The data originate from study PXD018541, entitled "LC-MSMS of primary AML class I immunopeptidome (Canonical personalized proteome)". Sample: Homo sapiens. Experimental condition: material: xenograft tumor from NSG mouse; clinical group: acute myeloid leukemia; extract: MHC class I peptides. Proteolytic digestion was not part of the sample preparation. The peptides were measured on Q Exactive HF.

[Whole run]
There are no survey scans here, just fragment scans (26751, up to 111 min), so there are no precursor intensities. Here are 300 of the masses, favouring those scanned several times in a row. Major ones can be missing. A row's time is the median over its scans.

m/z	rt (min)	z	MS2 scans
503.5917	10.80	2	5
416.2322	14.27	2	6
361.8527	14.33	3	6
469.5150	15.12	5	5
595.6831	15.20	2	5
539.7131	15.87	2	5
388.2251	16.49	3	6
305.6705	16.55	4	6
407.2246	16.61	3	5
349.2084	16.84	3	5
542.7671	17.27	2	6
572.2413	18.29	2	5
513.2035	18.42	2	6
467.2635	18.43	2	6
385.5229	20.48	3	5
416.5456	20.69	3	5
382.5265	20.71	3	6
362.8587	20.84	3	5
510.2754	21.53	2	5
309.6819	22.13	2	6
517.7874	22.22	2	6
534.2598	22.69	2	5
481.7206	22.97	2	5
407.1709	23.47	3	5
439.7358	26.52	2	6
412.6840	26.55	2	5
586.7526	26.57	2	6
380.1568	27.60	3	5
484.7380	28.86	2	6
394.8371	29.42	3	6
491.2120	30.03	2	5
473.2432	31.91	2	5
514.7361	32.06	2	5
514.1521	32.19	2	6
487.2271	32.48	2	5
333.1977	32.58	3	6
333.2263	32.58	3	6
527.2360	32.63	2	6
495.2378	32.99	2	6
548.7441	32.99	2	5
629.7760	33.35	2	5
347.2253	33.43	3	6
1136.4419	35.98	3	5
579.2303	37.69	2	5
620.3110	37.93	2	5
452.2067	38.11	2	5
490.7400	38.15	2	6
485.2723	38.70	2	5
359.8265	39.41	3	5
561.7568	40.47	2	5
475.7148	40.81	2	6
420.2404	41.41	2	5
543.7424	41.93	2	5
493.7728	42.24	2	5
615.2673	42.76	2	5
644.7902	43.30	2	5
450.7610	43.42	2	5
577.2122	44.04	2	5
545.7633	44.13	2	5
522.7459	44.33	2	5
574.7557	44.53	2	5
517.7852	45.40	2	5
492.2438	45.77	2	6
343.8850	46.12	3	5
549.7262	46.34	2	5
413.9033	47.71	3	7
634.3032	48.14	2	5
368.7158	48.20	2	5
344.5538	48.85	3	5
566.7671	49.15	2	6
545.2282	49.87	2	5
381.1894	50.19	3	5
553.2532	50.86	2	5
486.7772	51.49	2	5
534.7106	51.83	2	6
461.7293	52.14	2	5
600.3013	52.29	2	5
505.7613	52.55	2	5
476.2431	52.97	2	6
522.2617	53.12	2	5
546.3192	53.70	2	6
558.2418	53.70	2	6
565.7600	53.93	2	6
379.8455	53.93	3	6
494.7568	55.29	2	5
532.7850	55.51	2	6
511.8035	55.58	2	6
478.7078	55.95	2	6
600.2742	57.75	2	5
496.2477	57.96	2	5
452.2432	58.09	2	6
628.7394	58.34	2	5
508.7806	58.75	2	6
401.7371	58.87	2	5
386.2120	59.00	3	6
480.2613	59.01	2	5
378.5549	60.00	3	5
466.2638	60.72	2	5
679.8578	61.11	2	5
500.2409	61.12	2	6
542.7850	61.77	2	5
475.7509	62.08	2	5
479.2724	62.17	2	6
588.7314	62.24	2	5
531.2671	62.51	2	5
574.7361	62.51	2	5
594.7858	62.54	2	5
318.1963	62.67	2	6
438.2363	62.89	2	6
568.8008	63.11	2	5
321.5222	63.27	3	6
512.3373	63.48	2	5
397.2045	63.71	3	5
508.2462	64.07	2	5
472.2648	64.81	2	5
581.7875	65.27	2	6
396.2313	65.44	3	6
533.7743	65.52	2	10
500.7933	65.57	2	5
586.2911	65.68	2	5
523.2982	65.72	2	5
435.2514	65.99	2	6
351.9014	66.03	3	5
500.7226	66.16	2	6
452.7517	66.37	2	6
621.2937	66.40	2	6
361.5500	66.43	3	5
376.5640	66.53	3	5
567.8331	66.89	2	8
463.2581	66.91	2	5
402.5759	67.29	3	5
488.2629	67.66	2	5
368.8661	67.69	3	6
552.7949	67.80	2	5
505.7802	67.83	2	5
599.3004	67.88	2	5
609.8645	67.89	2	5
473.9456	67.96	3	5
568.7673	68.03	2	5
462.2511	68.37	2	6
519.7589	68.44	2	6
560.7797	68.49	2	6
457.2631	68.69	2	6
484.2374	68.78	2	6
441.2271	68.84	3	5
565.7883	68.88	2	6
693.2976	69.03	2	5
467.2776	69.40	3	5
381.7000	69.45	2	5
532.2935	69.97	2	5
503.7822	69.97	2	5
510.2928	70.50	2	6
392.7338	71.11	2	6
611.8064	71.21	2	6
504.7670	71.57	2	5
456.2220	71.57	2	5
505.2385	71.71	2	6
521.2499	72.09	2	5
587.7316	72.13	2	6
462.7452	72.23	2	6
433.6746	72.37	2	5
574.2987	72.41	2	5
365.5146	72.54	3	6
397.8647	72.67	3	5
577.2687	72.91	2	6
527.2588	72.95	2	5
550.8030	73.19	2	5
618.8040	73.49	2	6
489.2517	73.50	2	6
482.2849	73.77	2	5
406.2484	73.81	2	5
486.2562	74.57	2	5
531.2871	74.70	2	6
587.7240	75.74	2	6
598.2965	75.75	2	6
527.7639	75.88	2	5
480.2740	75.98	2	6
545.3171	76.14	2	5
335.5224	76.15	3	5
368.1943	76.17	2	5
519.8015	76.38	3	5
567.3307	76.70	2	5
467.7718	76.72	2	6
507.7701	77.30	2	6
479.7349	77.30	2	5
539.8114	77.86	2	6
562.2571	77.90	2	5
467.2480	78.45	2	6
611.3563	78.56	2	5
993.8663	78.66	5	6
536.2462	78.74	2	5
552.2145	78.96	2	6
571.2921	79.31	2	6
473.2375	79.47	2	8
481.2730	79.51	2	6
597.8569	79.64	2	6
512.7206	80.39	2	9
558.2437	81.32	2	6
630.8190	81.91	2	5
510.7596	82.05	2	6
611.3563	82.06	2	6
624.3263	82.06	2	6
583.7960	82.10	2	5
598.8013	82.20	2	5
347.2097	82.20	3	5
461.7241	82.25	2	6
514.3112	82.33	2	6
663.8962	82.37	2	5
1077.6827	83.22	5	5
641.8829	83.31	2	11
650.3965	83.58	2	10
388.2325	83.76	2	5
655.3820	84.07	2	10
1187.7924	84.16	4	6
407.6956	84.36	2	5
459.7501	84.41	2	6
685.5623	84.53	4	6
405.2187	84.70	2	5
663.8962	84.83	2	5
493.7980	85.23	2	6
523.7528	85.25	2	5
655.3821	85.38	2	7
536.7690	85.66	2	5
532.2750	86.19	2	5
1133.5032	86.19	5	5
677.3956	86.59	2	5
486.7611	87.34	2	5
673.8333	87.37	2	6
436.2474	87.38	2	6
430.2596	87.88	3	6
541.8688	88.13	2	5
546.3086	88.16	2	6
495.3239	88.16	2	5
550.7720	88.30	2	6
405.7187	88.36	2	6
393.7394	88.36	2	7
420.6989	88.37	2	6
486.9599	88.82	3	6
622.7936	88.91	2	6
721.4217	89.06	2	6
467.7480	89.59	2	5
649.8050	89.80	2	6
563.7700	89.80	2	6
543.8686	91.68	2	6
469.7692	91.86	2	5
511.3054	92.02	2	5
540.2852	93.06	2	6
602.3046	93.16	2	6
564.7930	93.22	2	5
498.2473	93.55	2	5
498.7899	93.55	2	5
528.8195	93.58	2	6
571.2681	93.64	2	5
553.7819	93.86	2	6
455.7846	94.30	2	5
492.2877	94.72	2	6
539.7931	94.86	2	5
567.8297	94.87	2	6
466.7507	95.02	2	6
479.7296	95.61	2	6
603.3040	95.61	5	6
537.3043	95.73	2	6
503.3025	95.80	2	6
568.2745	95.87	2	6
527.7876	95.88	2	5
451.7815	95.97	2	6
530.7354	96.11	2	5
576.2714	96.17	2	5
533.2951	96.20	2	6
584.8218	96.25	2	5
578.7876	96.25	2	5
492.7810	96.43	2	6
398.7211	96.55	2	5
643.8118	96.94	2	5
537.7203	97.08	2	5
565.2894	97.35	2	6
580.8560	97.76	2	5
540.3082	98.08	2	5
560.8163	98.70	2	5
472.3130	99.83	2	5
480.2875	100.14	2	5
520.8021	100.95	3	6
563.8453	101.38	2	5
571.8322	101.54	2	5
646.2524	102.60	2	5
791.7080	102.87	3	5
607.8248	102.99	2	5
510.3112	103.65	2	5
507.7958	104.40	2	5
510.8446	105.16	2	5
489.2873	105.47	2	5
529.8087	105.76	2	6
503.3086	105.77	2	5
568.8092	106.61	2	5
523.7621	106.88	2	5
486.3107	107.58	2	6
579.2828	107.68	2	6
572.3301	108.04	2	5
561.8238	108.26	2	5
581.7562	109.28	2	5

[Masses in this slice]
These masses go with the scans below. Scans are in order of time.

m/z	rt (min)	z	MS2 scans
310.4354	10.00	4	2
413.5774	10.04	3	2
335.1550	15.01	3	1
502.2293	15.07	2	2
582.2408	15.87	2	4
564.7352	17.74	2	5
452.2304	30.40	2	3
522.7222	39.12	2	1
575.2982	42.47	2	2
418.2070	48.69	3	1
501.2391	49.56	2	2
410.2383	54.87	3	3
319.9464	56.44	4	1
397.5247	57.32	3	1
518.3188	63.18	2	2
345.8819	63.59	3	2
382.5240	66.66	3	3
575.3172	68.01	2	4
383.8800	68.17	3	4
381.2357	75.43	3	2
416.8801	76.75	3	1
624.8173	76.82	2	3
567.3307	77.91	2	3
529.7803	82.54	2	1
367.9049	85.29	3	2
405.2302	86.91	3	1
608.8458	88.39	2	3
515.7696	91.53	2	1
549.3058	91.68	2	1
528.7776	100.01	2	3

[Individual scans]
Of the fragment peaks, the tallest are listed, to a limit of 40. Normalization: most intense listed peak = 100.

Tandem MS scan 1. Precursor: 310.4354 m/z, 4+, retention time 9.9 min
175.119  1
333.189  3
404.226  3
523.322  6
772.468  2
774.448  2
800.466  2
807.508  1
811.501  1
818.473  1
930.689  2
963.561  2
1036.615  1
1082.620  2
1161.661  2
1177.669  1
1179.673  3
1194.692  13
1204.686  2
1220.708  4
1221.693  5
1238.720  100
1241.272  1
Plausible peptides: {"RRARPPTAGTR": "90%"}
Explained peaks:
y1 +R: 175.119
y3 +GT: 333.189
y4 +A: 404.226
y10: 1082.620
b9: 963.561
b4-NH3: 523.322
b7-NH3: 818.473
prec: 1238.720

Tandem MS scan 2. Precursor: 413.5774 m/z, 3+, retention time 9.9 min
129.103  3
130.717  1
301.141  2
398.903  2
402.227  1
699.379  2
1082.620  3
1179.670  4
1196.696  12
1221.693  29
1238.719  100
Plausible peptides: {"RRARPPTAGTR": "60%", "none of these": "40%"}
Explained peaks:
y7: 699.379
y10 +RAR: 1082.620
prec: 1238.719

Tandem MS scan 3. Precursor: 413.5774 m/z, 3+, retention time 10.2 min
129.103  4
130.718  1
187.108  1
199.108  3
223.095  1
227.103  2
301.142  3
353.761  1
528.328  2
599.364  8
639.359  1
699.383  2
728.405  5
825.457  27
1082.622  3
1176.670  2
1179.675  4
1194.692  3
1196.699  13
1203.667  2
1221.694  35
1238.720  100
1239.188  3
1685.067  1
Plausible peptides: {"RRARPPTAGTR": "60%", "none of these": "40%"}
Explained peaks:
y7: 699.383
y10 +RAR: 1082.622
prec: 1238.720

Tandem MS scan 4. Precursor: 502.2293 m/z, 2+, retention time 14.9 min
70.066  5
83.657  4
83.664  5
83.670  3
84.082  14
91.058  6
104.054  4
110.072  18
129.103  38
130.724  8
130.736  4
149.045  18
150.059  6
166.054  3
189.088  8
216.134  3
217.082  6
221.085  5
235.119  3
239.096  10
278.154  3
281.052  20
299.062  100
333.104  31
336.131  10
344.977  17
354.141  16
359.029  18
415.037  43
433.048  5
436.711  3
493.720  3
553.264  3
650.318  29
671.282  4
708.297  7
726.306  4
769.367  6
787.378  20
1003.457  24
Plausible peptides: {"SEHPSTSKM": "99%"}
Explained peaks:
y1 +M: 150.059
y2 +K: 278.154
y5 +STS: 553.264
y6 +P: 650.318
y7 +H: 787.378
b2 +SE: 217.082
b3 +H: 354.141
b7: 726.306
y7-H2O: 769.367
b3-H2O: 336.131
b7-H2O: 708.297
a2: 189.088
prec-NH3 2+: 493.720
prec: 1003.457
imm(P): 70.066
imm(K-NH3): 84.082
imm(M): 104.054
imm(H): 110.072

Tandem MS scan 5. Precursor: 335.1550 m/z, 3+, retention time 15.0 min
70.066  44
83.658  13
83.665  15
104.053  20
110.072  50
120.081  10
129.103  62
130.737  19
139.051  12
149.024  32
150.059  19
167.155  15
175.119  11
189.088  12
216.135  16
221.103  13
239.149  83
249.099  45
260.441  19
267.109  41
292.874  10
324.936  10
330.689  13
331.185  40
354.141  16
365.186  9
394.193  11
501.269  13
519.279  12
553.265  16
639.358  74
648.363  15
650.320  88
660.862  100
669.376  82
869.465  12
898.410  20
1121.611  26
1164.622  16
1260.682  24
The same neutral mass as scan 4, at another charge and at about the same time. Shared peaks include that scan's b3, y1, y5 and y6.
Plausible peptides: {"SEHPSTSKM": "99%"}
Explained peaks:
y1 +M: 150.059
y3 +SK: 365.186
y5 +ST: 553.265
y6 +P: 650.320
y7 2+ +H: 394.193
b3 +SEH: 354.141
y8-H2O: 898.410
a2: 189.088
int(PSTSK): 501.269
imm(P): 70.066
imm(M): 104.053
imm(H): 110.072

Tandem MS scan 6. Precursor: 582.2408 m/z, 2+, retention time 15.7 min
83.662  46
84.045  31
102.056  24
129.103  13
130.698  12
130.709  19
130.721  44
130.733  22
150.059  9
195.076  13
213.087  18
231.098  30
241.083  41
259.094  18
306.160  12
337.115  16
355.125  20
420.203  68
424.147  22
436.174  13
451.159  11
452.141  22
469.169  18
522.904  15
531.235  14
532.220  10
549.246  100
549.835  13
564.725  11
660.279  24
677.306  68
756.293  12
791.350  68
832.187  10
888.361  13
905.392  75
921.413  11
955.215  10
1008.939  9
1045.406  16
Plausible peptides: {"EENNQENRM": "99%"}
Explained peaks:
y1 +M: 150.059
y2 +R: 306.160
y3 +N: 420.203
y4 +E: 549.246
y5 +Q: 677.306
y6 +N: 791.350
y7 +N: 905.392
b2 +EE: 259.094
y4-H2O: 531.235
y4-NH3: 532.220
y5-NH3: 660.279
y7-NH3: 888.361
b2-H2O: 241.083
b3-H2O: 355.125
b4-H2O: 469.169
a1: 102.056
a2: 231.098
imm(E-H2O): 84.045

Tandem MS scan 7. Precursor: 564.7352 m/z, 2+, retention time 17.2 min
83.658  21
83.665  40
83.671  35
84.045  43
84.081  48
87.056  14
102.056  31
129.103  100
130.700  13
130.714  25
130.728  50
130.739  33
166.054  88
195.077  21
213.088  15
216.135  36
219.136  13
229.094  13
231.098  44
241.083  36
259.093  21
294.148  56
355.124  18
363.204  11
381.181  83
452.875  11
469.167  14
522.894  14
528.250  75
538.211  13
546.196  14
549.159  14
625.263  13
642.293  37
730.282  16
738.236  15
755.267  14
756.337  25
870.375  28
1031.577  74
Plausible peptides: {"EENNNFSKM(ox)": "99%"}
Explained peaks:
y1 +M(ox): 166.054
y2 +K: 294.148
y3 +S: 381.181
y4 +F: 528.250
y5 +N: 642.293
y6 +N: 756.337
y7 +N: 870.375
b2 +EE: 259.093
y5-NH3: 625.263
b2-H2O: 241.083
b3-H2O: 355.124
b4-H2O: 469.167
b6-H2O: 730.282
a1: 102.056
a2: 231.098
int(SK): 216.135
int(NN): 229.094
int(FSK): 363.204
imm(E-H2O): 84.045
imm(K-NH3): 84.081
imm(N): 87.056

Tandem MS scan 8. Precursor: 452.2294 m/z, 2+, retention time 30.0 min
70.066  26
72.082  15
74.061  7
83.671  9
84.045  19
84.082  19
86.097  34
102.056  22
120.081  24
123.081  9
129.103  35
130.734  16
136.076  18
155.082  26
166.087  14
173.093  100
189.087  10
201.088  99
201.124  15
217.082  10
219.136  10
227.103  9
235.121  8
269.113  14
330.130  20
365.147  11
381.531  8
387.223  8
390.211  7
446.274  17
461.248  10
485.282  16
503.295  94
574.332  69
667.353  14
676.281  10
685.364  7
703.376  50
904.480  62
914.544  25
Plausible peptides: {"AEEAGGTRL": "99%"}
Explained peaks:
y4: 446.274
y5 +G: 503.295
y6 +A: 574.332
y7 +E: 703.376
b2 +AE: 201.088
b3 +E: 330.130
y5-H2O: 485.282
y7-H2O: 685.364
a2: 173.093
imm(T): 74.061
imm(E-H2O): 84.045
imm(L/I): 86.097
imm(E): 102.056

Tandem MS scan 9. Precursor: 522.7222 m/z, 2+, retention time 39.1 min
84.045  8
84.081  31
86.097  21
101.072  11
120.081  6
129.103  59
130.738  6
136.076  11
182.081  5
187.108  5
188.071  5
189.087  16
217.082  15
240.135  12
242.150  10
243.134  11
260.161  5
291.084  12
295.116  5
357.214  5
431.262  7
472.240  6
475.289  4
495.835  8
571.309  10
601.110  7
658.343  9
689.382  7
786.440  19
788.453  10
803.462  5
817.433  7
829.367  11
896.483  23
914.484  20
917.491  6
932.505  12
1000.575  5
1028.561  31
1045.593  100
Plausible peptides: not identified
Part of the spectrum fits: KEVDVSKQL, charge 2, m/z 523.30; its peaks: y2 260.161, b3 357.214, b4 472.240, y4 475.289, b5 571.309, b6 658.343, y6 689.382, b7 786.440, y7 788.453, y8 917.491

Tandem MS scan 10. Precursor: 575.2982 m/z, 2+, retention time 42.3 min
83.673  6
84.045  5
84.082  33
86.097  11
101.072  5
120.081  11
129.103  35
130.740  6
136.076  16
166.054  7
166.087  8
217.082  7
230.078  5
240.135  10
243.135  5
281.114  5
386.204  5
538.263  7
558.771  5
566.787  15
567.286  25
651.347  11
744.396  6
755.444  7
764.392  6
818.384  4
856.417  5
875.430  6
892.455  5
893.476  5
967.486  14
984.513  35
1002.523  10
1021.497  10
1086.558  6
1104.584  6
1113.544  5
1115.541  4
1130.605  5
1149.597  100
Plausible peptides: {"KEQKLQNDF": "99%"}
Explained peaks:
y1 +F: 166.087
y2 +D: 281.114
y6: 764.392
y7 +Q: 892.455
y8 +E: 1021.497
b3 +KEQ: 386.204
b6 +KLQ: 755.444
b8 +ND: 984.513
y7-NH3: 875.430
b2-H2O: 240.135
b8-NH3: 967.486
prec-NH3 2+: 566.787
prec: 1149.597
imm(E-H2O): 84.045
imm(K-NH3): 84.082
imm(L/I): 86.097
imm(Q): 101.072
imm(F): 120.081

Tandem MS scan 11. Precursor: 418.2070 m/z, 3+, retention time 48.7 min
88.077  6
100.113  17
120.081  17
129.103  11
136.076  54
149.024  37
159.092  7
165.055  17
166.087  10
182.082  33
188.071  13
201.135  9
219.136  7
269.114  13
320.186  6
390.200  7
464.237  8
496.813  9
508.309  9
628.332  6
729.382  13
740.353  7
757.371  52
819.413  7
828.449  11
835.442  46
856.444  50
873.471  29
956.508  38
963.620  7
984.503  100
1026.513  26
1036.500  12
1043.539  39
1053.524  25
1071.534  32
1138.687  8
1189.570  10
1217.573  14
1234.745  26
Plausible peptides: {"RRWEEVQSY": "99%"}
Explained peaks:
y1 +Y: 182.082
y2 +S: 269.114
b4: 628.332
b5 +E: 757.371
b6 +V: 856.444
b7 +Q: 984.503
b8 +S: 1071.534
b5-NH3: 740.353
b8-H2O: 1053.524
a5: 729.382
a6: 828.449
a7: 956.508
a8: 1043.539
imm(Y): 136.076
imm(W): 159.092

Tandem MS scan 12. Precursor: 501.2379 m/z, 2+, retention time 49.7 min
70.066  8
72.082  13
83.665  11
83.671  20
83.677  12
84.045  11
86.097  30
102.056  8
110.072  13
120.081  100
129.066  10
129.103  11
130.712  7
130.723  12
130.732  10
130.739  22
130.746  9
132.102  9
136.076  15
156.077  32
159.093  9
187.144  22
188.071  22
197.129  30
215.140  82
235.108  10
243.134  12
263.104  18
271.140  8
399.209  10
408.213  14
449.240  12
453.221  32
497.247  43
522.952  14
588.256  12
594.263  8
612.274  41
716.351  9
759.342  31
Plausible peptides: {"EIFDGNVAH": "98%"}
Explained peaks:
y1 +H: 156.077
y5: 497.247
y6 +D: 612.274
y7 +F: 759.342
b2 +EI: 243.134
y6-H2O: 594.263
a1: 102.056
a2: 215.140
int(FD-CO): 235.108
int(FD): 263.104
int(GNV): 271.140
imm(V): 72.082
imm(E-H2O): 84.045
imm(L/I): 86.097
imm(H): 110.072
imm(F): 120.081

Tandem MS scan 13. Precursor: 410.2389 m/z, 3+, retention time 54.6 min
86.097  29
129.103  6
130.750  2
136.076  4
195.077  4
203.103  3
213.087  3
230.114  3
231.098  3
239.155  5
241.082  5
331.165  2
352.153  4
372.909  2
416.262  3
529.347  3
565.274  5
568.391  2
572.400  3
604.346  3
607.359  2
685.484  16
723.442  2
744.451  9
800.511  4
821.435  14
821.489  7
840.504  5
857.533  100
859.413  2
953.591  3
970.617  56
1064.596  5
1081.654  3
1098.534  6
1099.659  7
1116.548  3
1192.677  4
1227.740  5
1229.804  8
Plausible peptides: {"EEIGDLKRRL": "99%"}
Explained peaks:
y4: 572.400
y5 +L: 685.484
y6 +D: 800.511
y7 +G: 857.533
y8 +I: 970.617
y9 +E: 1099.659
y7-NH3: 840.504
y8-NH3: 953.591
y9-H2O: 1081.654
b2-H2O: 241.082
a2: 231.098
imm(L/I): 86.097

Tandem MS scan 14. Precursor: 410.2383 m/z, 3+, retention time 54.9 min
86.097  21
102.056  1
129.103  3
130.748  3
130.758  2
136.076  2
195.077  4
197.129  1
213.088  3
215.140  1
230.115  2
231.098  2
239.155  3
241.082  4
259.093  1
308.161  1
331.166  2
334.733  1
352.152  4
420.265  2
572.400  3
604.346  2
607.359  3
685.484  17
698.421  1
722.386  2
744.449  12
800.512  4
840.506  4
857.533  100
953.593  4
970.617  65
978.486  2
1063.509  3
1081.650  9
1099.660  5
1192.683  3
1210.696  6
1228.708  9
The same precursor as scan 13 and at about the same time. Shared peaks include scan 13's y4, y5, y6, y7, y8 and y9.
Plausible peptides: {"EEIGDLKRRL": "99%"}
Explained peaks:
y4: 572.400
y5 +L: 685.484
y6 +D: 800.512
y7 +G: 857.533
y8 +I: 970.617
y9 +E: 1099.660
b2 +EE: 259.093
y5-NH3 2+: 334.733
y7-NH3: 840.506
y7-H2O 2+: 420.265
y8-NH3: 953.593
y9-H2O: 1081.650
b2-H2O: 241.082
a1: 102.056
a2: 231.098
prec: 1228.708
imm(L/I): 86.097

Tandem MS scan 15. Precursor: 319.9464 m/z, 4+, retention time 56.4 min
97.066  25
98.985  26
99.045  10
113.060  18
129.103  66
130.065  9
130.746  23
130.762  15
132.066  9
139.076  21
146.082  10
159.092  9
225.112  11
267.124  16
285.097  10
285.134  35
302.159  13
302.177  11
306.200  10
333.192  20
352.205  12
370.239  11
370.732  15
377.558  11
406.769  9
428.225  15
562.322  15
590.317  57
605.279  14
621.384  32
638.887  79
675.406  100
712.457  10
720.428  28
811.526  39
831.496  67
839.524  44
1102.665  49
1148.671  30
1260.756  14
Plausible peptides: {"RRYNIKLWK": "95%"}
Explained peaks:
y2 +WK: 333.192
b4: 590.317
b5 2+ +I: 352.205
b6 +K: 831.496
b8 3+ +LW: 377.558
y1-H2O: 129.103
a4: 562.322
prec 2+: 638.887
imm(W): 159.092

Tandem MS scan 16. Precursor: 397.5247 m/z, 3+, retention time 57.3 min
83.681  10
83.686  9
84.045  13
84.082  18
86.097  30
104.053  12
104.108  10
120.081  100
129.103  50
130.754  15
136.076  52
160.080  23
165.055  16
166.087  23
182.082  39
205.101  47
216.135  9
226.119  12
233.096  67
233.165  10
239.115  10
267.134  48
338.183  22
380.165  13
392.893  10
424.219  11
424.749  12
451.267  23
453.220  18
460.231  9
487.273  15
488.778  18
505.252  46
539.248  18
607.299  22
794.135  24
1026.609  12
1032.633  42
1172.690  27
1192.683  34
Plausible peptides: {"SRFNFDNKY": "99%"}
Explained peaks:
y1 +Y: 182.082
y3 +NK: 424.219
y4 +D: 539.248
b4: 505.252
imm(K-NH3): 84.082
imm(F): 120.081
imm(Y): 136.076

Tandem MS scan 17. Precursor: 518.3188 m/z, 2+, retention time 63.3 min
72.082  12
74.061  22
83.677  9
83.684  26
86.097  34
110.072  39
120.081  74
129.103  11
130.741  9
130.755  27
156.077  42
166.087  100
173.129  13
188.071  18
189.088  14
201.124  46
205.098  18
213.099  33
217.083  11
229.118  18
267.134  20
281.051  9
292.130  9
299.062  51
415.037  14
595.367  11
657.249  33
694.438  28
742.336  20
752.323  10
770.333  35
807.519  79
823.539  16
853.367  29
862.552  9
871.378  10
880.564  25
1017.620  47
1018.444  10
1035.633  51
Plausible peptides: {"EVIVRIIGH": "99%"}
Explained peaks:
y1 +H: 156.077
y2 +G: 213.099
y5 +RII: 595.367
y6 +V: 694.438
y7 +I: 807.519
b2 +EV: 229.118
b7: 823.539
b8 +G: 880.564
b8-H2O: 862.552
a2: 201.124
prec: 1035.633
imm(V): 72.082
imm(L/I): 86.097
imm(H): 110.072

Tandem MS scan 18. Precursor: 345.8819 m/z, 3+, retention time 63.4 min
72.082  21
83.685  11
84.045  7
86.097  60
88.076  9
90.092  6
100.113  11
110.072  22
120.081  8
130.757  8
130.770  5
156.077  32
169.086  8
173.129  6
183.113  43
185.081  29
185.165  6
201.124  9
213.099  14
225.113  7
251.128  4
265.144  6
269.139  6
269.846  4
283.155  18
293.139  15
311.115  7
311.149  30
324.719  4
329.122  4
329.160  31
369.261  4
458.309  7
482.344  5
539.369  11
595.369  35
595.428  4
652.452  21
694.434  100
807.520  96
Same neutral mass as scan 17, in a different charge state and at about the same time. Shared peaks include that scan's y1, y2, y5, y6 and y7.
Plausible peptides: {"EVIVRIIGH": "99%"}
Explained peaks:
y1 +H: 156.077
y2 +G: 213.099
y5 +RII: 595.369
y6 +V: 694.434
y7 +I: 807.520
y7 3+: 269.846
a2: 201.124
int(IVR): 369.261
int(IVRI): 482.344
imm(V): 72.082
imm(E-H2O): 84.045
imm(L/I): 86.097
imm(H): 110.072

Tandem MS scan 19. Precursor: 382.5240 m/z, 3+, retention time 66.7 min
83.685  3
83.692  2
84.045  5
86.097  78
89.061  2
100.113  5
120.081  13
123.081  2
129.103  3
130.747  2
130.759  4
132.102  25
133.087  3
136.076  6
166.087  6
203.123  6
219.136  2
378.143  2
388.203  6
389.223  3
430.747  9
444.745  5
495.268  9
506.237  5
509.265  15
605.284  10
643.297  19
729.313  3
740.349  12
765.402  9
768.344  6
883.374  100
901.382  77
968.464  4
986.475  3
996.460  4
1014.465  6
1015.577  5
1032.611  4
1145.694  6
Plausible peptides: {"EEHRAYDLL": "90%"}
Explained peaks:
y1 +L: 132.102
b7: 901.382
b8 +L: 1014.465
b3-H2O: 378.143
b5-H2O: 605.284
b6-H2O: 768.344
b7-H2O: 883.374
b8-H2O: 996.460
a8: 986.475
int(RAYD): 506.237
imm(E-H2O): 84.045
imm(L/I): 86.097
imm(Y): 136.076

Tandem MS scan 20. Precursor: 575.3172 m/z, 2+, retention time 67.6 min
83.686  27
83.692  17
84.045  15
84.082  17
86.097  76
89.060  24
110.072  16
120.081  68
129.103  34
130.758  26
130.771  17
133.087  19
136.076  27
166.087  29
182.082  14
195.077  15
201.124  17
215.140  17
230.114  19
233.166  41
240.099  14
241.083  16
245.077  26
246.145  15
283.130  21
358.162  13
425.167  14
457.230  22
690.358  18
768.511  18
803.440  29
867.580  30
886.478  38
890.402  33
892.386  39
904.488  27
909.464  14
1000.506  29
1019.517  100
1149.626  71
Plausible peptides: {"KRFEELTNL": "90%"}
Explained peaks:
y2 +NL: 246.145
b5: 690.358
b6 +L: 803.440
b7 +T: 904.488
b7-H2O: 886.478
b8-H2O: 1000.506
prec: 1149.626
imm(E-H2O): 84.045
imm(K-NH3): 84.082
imm(L/I): 86.097
imm(F): 120.081

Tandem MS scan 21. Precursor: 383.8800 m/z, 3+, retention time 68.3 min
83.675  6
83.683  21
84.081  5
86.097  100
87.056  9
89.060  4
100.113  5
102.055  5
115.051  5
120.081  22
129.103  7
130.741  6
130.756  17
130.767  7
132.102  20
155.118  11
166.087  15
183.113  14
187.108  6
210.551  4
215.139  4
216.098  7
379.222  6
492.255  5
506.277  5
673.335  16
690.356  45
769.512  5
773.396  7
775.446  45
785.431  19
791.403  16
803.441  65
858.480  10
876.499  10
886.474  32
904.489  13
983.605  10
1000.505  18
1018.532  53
The same neutral mass as scan 20, in a different charge state. The peaks in common include scan 20's b5, b6 and b7.
Plausible peptides: {"KRFEELTNL": "99%"}
Explained peaks:
y1 +L: 132.102
b5: 690.356
b6 +L: 803.441
b7 +T: 904.489
b8 +N: 1018.532
b5-NH3: 673.335
b6-H2O: 785.431
b7-H2O: 886.474
a6: 775.446
a7: 876.499
int(LT): 215.139
int(TN): 216.098
imm(K-NH3): 84.081
imm(L/I): 86.097
imm(N): 87.056
imm(E): 102.055
imm(F): 120.081

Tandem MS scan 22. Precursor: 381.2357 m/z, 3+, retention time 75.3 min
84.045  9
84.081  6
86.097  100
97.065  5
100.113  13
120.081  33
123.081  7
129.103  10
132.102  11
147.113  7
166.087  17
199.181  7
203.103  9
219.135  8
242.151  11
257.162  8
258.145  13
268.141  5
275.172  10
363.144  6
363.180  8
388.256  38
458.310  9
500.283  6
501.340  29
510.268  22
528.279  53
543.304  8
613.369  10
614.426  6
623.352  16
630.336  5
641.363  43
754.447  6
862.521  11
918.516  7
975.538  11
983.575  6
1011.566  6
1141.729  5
Plausible peptides: {"ERLELLLQK": "99%"}
Explained peaks:
y1 +K: 147.113
y2 +Q: 275.172
y3 +L: 388.256
y4 +L: 501.340
y5 +L: 614.426
b4: 528.279
b5 +L: 641.363
b6 +L: 754.447
y1-H2O: 129.103
y2-H2O: 257.162
y2-NH3: 258.145
b2-H2O: 268.141
b4-H2O: 510.268
b5-H2O: 623.352
a4: 500.283
a5: 613.369
int(LQ): 242.151
imm(E-H2O): 84.045
imm(K-NH3): 84.081
imm(L/I): 86.097

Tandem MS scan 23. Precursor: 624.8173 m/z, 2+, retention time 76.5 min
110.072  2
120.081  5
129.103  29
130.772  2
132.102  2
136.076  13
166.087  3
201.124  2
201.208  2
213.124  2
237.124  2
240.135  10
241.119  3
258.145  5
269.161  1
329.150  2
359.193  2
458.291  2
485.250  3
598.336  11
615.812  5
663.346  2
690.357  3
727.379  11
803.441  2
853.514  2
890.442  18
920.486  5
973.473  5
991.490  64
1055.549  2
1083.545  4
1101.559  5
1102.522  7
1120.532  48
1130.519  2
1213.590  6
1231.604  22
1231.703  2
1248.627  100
Plausible peptides: {"KETYELRYF": "99%"}
Explained peaks:
y1 +F: 166.087
y2 +Y: 329.150
y3 +R: 485.250
y4 +L: 598.336
y5 +E: 727.379
y6 +Y: 890.442
y7 +T: 991.490
y8 +E: 1120.532
b2 +KE: 258.145
b3 +T: 359.193
b7: 920.486
b8 +Y: 1083.545
y7-H2O: 973.473
y8-H2O: 1102.522
b2-H2O: 240.135
b2-NH3: 241.119
a8: 1055.549
prec-H2O 2+: 615.812
prec: 1248.627
imm(F): 120.081
imm(Y): 136.076

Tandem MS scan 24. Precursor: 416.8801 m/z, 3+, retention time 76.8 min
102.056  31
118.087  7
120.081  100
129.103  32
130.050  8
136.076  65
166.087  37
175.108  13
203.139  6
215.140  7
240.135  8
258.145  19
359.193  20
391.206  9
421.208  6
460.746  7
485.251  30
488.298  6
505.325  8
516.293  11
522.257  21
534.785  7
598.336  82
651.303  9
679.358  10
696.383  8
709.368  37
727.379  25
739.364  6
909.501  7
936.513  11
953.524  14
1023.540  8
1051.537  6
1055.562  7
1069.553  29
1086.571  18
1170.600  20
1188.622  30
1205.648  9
Same neutral mass as scan 23, in a different charge state and at about the same time. Shared peaks include scan 23's b2, b3, y1, y3, y4 and y5.
Plausible peptides: {"KETYELRYF": "99%"}
Explained peaks:
y1 +F: 166.087
y3 +RY: 485.251
y4 +L: 598.336
y5 +E: 727.379
b2 +KE: 258.145
b3 +T: 359.193
b4 +Y: 522.257
b5 +E: 651.303
b7 2+ +LR: 460.746
y5-H2O: 709.368
b2-H2O: 240.135
imm(E): 102.056
imm(F): 120.081
imm(Y): 136.076

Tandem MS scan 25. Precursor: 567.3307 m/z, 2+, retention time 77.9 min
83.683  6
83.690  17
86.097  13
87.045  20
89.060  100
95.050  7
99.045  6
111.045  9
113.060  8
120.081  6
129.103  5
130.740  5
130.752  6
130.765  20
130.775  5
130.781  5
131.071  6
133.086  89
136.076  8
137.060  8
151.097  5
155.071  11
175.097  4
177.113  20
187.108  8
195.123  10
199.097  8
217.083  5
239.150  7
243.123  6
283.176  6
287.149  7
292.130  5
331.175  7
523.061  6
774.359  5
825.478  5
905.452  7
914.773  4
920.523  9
Plausible peptides: none found

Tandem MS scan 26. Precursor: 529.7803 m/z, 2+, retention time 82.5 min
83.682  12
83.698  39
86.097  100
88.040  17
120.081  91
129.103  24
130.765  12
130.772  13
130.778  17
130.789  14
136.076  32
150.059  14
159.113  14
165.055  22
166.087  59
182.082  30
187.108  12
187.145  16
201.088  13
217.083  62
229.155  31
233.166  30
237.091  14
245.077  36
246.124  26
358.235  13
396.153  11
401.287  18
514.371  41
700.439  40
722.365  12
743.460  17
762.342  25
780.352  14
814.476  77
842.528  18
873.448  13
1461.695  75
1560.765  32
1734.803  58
Plausible peptides: {"DENGELRLL": "80%", "none of these": "20%"}
Explained peaks:
y3 +RLL: 401.287
y4 +L: 514.371
y6 +GE: 700.439
y7 +N: 814.476
b2 +DE: 245.077
a1: 88.040
a2: 217.083
imm(L/I): 86.097

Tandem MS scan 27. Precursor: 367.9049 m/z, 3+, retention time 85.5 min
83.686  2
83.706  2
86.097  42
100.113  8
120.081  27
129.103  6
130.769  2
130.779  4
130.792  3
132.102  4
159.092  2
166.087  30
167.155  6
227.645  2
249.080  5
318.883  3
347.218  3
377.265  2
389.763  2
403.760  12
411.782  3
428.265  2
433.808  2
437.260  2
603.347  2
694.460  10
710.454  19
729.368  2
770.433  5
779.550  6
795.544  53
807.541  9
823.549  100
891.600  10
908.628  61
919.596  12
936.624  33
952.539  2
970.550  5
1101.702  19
Plausible peptides: {"RIRGARLIF": "40%", "RRRGIALIF": "15%", "none of these": "45%"}
Another sequence also explains some of the peaks.
Explained peaks (best match):
y1 +F: 166.087
b6: 710.454
b7 +L: 823.549
b8 +I: 936.624
b6-NH3 2+: 347.218
b7-NH3 2+: 403.760
b8-NH3: 919.596
a7: 795.544
a8: 908.628
prec: 1101.702
imm(L/I): 86.097
imm(F): 120.081
Looks chimeric with: KLWADRISL, charge 3, m/z 367.89; its peaks: y1 132.102, b3 428.265, y5 603.347, b6 770.433, b8 970.550

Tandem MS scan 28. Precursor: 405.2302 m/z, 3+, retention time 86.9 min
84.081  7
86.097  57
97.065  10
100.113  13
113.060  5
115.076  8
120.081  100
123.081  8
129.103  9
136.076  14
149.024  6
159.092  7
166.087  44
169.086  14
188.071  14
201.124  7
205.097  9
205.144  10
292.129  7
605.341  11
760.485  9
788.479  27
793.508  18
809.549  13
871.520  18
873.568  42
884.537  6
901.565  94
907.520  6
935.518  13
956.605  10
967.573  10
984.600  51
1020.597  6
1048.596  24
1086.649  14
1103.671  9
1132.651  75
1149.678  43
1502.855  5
Plausible peptides: {"KRKDFLIM(ox)F": "90%"}
Explained peaks:
y1 +F: 166.087
b6: 788.479
b7 +I: 901.565
b8 +M(ox): 1048.596
b7-NH3: 884.537
b8-CH4SO: 984.600
a6: 760.485
a7: 873.568
a8: 1020.597
imm(K-NH3): 84.081
imm(L/I): 86.097
imm(F): 120.081

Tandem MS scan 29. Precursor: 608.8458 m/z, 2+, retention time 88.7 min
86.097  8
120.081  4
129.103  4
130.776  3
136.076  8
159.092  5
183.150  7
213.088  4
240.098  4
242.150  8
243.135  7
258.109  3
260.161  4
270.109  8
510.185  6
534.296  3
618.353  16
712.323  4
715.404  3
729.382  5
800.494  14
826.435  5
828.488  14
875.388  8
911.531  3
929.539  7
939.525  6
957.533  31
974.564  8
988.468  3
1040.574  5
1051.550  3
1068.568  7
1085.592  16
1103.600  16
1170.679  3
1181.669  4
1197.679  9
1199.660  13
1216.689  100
Plausible peptides: {"WRFKPIEQL": "99%"}
Explained peaks:
y2 +QL: 260.161
b4: 618.353
b5 +P: 715.404
b6 +I: 828.488
b7 +E: 957.533
b8 +Q: 1085.592
y2-H2O: 242.150
y2-NH3: 243.135
b7-H2O: 939.525
b8-NH3: 1068.568
b8-H2O 2+: 534.296
a6: 800.494
a7: 929.539
prec: 1216.689
imm(L/I): 86.097
imm(F): 120.081
imm(W): 159.092

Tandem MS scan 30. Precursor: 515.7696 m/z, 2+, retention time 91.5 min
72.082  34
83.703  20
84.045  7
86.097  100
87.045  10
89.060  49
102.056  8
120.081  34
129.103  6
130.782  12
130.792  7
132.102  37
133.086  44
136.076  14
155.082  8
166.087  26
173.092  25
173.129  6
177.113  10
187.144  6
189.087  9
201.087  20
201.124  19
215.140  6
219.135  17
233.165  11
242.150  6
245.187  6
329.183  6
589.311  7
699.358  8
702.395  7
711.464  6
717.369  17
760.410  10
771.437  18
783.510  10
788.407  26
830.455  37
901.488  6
Plausible peptides: {"AEGALRWDL": "85%", "none of these": "15%"}
Explained peaks:
y1 +L: 132.102
y4 +RWD: 589.311
y5 +L: 702.395
y7 +GA: 830.455
b2 +AE: 201.087
a2: 173.092
int(GAL): 242.150
imm(E-H2O): 84.045
imm(L/I): 86.097
imm(E): 102.056

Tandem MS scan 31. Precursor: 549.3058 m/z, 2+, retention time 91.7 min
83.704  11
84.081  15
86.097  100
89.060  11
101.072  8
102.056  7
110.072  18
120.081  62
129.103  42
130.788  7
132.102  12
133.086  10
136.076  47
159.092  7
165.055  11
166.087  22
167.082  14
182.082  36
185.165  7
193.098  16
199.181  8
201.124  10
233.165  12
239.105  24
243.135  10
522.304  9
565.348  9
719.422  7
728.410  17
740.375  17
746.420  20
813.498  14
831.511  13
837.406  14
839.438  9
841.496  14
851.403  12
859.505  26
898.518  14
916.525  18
Plausible peptides: {"EAIRLYLGY": "90%"}
Explained peaks:
y1 +Y: 182.082
y2 +G: 239.105
b6: 746.420
b7 +L: 859.505
b8 +G: 916.525
b5-H2O: 565.348
b6-H2O: 728.410
b7-H2O: 841.496
b8-H2O: 898.518
a1: 102.056
a7: 831.511
imm(L/I): 86.097
imm(Y): 136.076

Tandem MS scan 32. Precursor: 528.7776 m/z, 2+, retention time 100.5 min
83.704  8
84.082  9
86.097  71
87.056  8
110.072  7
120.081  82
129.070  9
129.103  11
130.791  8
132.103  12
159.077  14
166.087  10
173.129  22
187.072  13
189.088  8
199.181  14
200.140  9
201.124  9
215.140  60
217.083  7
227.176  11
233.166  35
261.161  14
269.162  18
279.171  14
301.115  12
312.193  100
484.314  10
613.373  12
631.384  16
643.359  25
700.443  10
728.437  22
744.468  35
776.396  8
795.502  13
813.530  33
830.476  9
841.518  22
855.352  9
Plausible peptides: {"GENLINFHI": "99%"}
Explained peaks:
y1 +I: 132.103
y2 +H: 269.162
y5 +INF: 643.359
b2 +GE: 187.072
b3 +N: 301.115
a2: 159.077
imm(L/I): 86.097
imm(N): 87.056
imm(H): 110.072
imm(F): 120.081
Looks chimeric with: FLEKLLPPV, charge 2, m/z 528.33; its peaks: y2 215.140, b2 261.161, y3 312.193, b5 631.384, b6 744.468, y7 795.502, b7 841.518

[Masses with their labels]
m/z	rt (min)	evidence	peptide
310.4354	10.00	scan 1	RRARPPTAGTR
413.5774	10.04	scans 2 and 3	RRARPPTAGTR (uncertain)
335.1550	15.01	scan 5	SEHPSTSKM
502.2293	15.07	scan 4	SEHPSTSKM
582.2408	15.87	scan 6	EENNQENRM
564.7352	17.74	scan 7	EENNNFSKM(ox)
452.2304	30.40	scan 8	AEEAGGTRL
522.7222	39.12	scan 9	unassigned
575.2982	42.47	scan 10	KEQKLQNDF
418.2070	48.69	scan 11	RRWEEVQSY
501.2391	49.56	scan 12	EIFDGNVAH
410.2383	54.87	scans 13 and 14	EEIGDLKRRL
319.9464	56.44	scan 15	RRYNIKLWK
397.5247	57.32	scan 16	SRFNFDNKY
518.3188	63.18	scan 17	EVIVRIIGH
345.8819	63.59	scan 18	EVIVRIIGH
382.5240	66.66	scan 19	EEHRAYDLL
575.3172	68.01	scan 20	KRFEELTNL
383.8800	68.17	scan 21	KRFEELTNL
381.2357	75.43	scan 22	ERLELLLQK
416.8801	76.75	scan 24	KETYELRYF
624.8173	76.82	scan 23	KETYELRYF
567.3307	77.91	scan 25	unassigned
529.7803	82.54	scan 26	DENGELRLL (uncertain)
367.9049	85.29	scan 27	RIRGARLIF (only a guess)
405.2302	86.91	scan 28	KRKDFLIM(ox)F
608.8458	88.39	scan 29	WRFKPIEQL
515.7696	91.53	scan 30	AEGALRWDL
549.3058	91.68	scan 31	EAIRLYLGY
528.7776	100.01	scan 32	GENLINFHI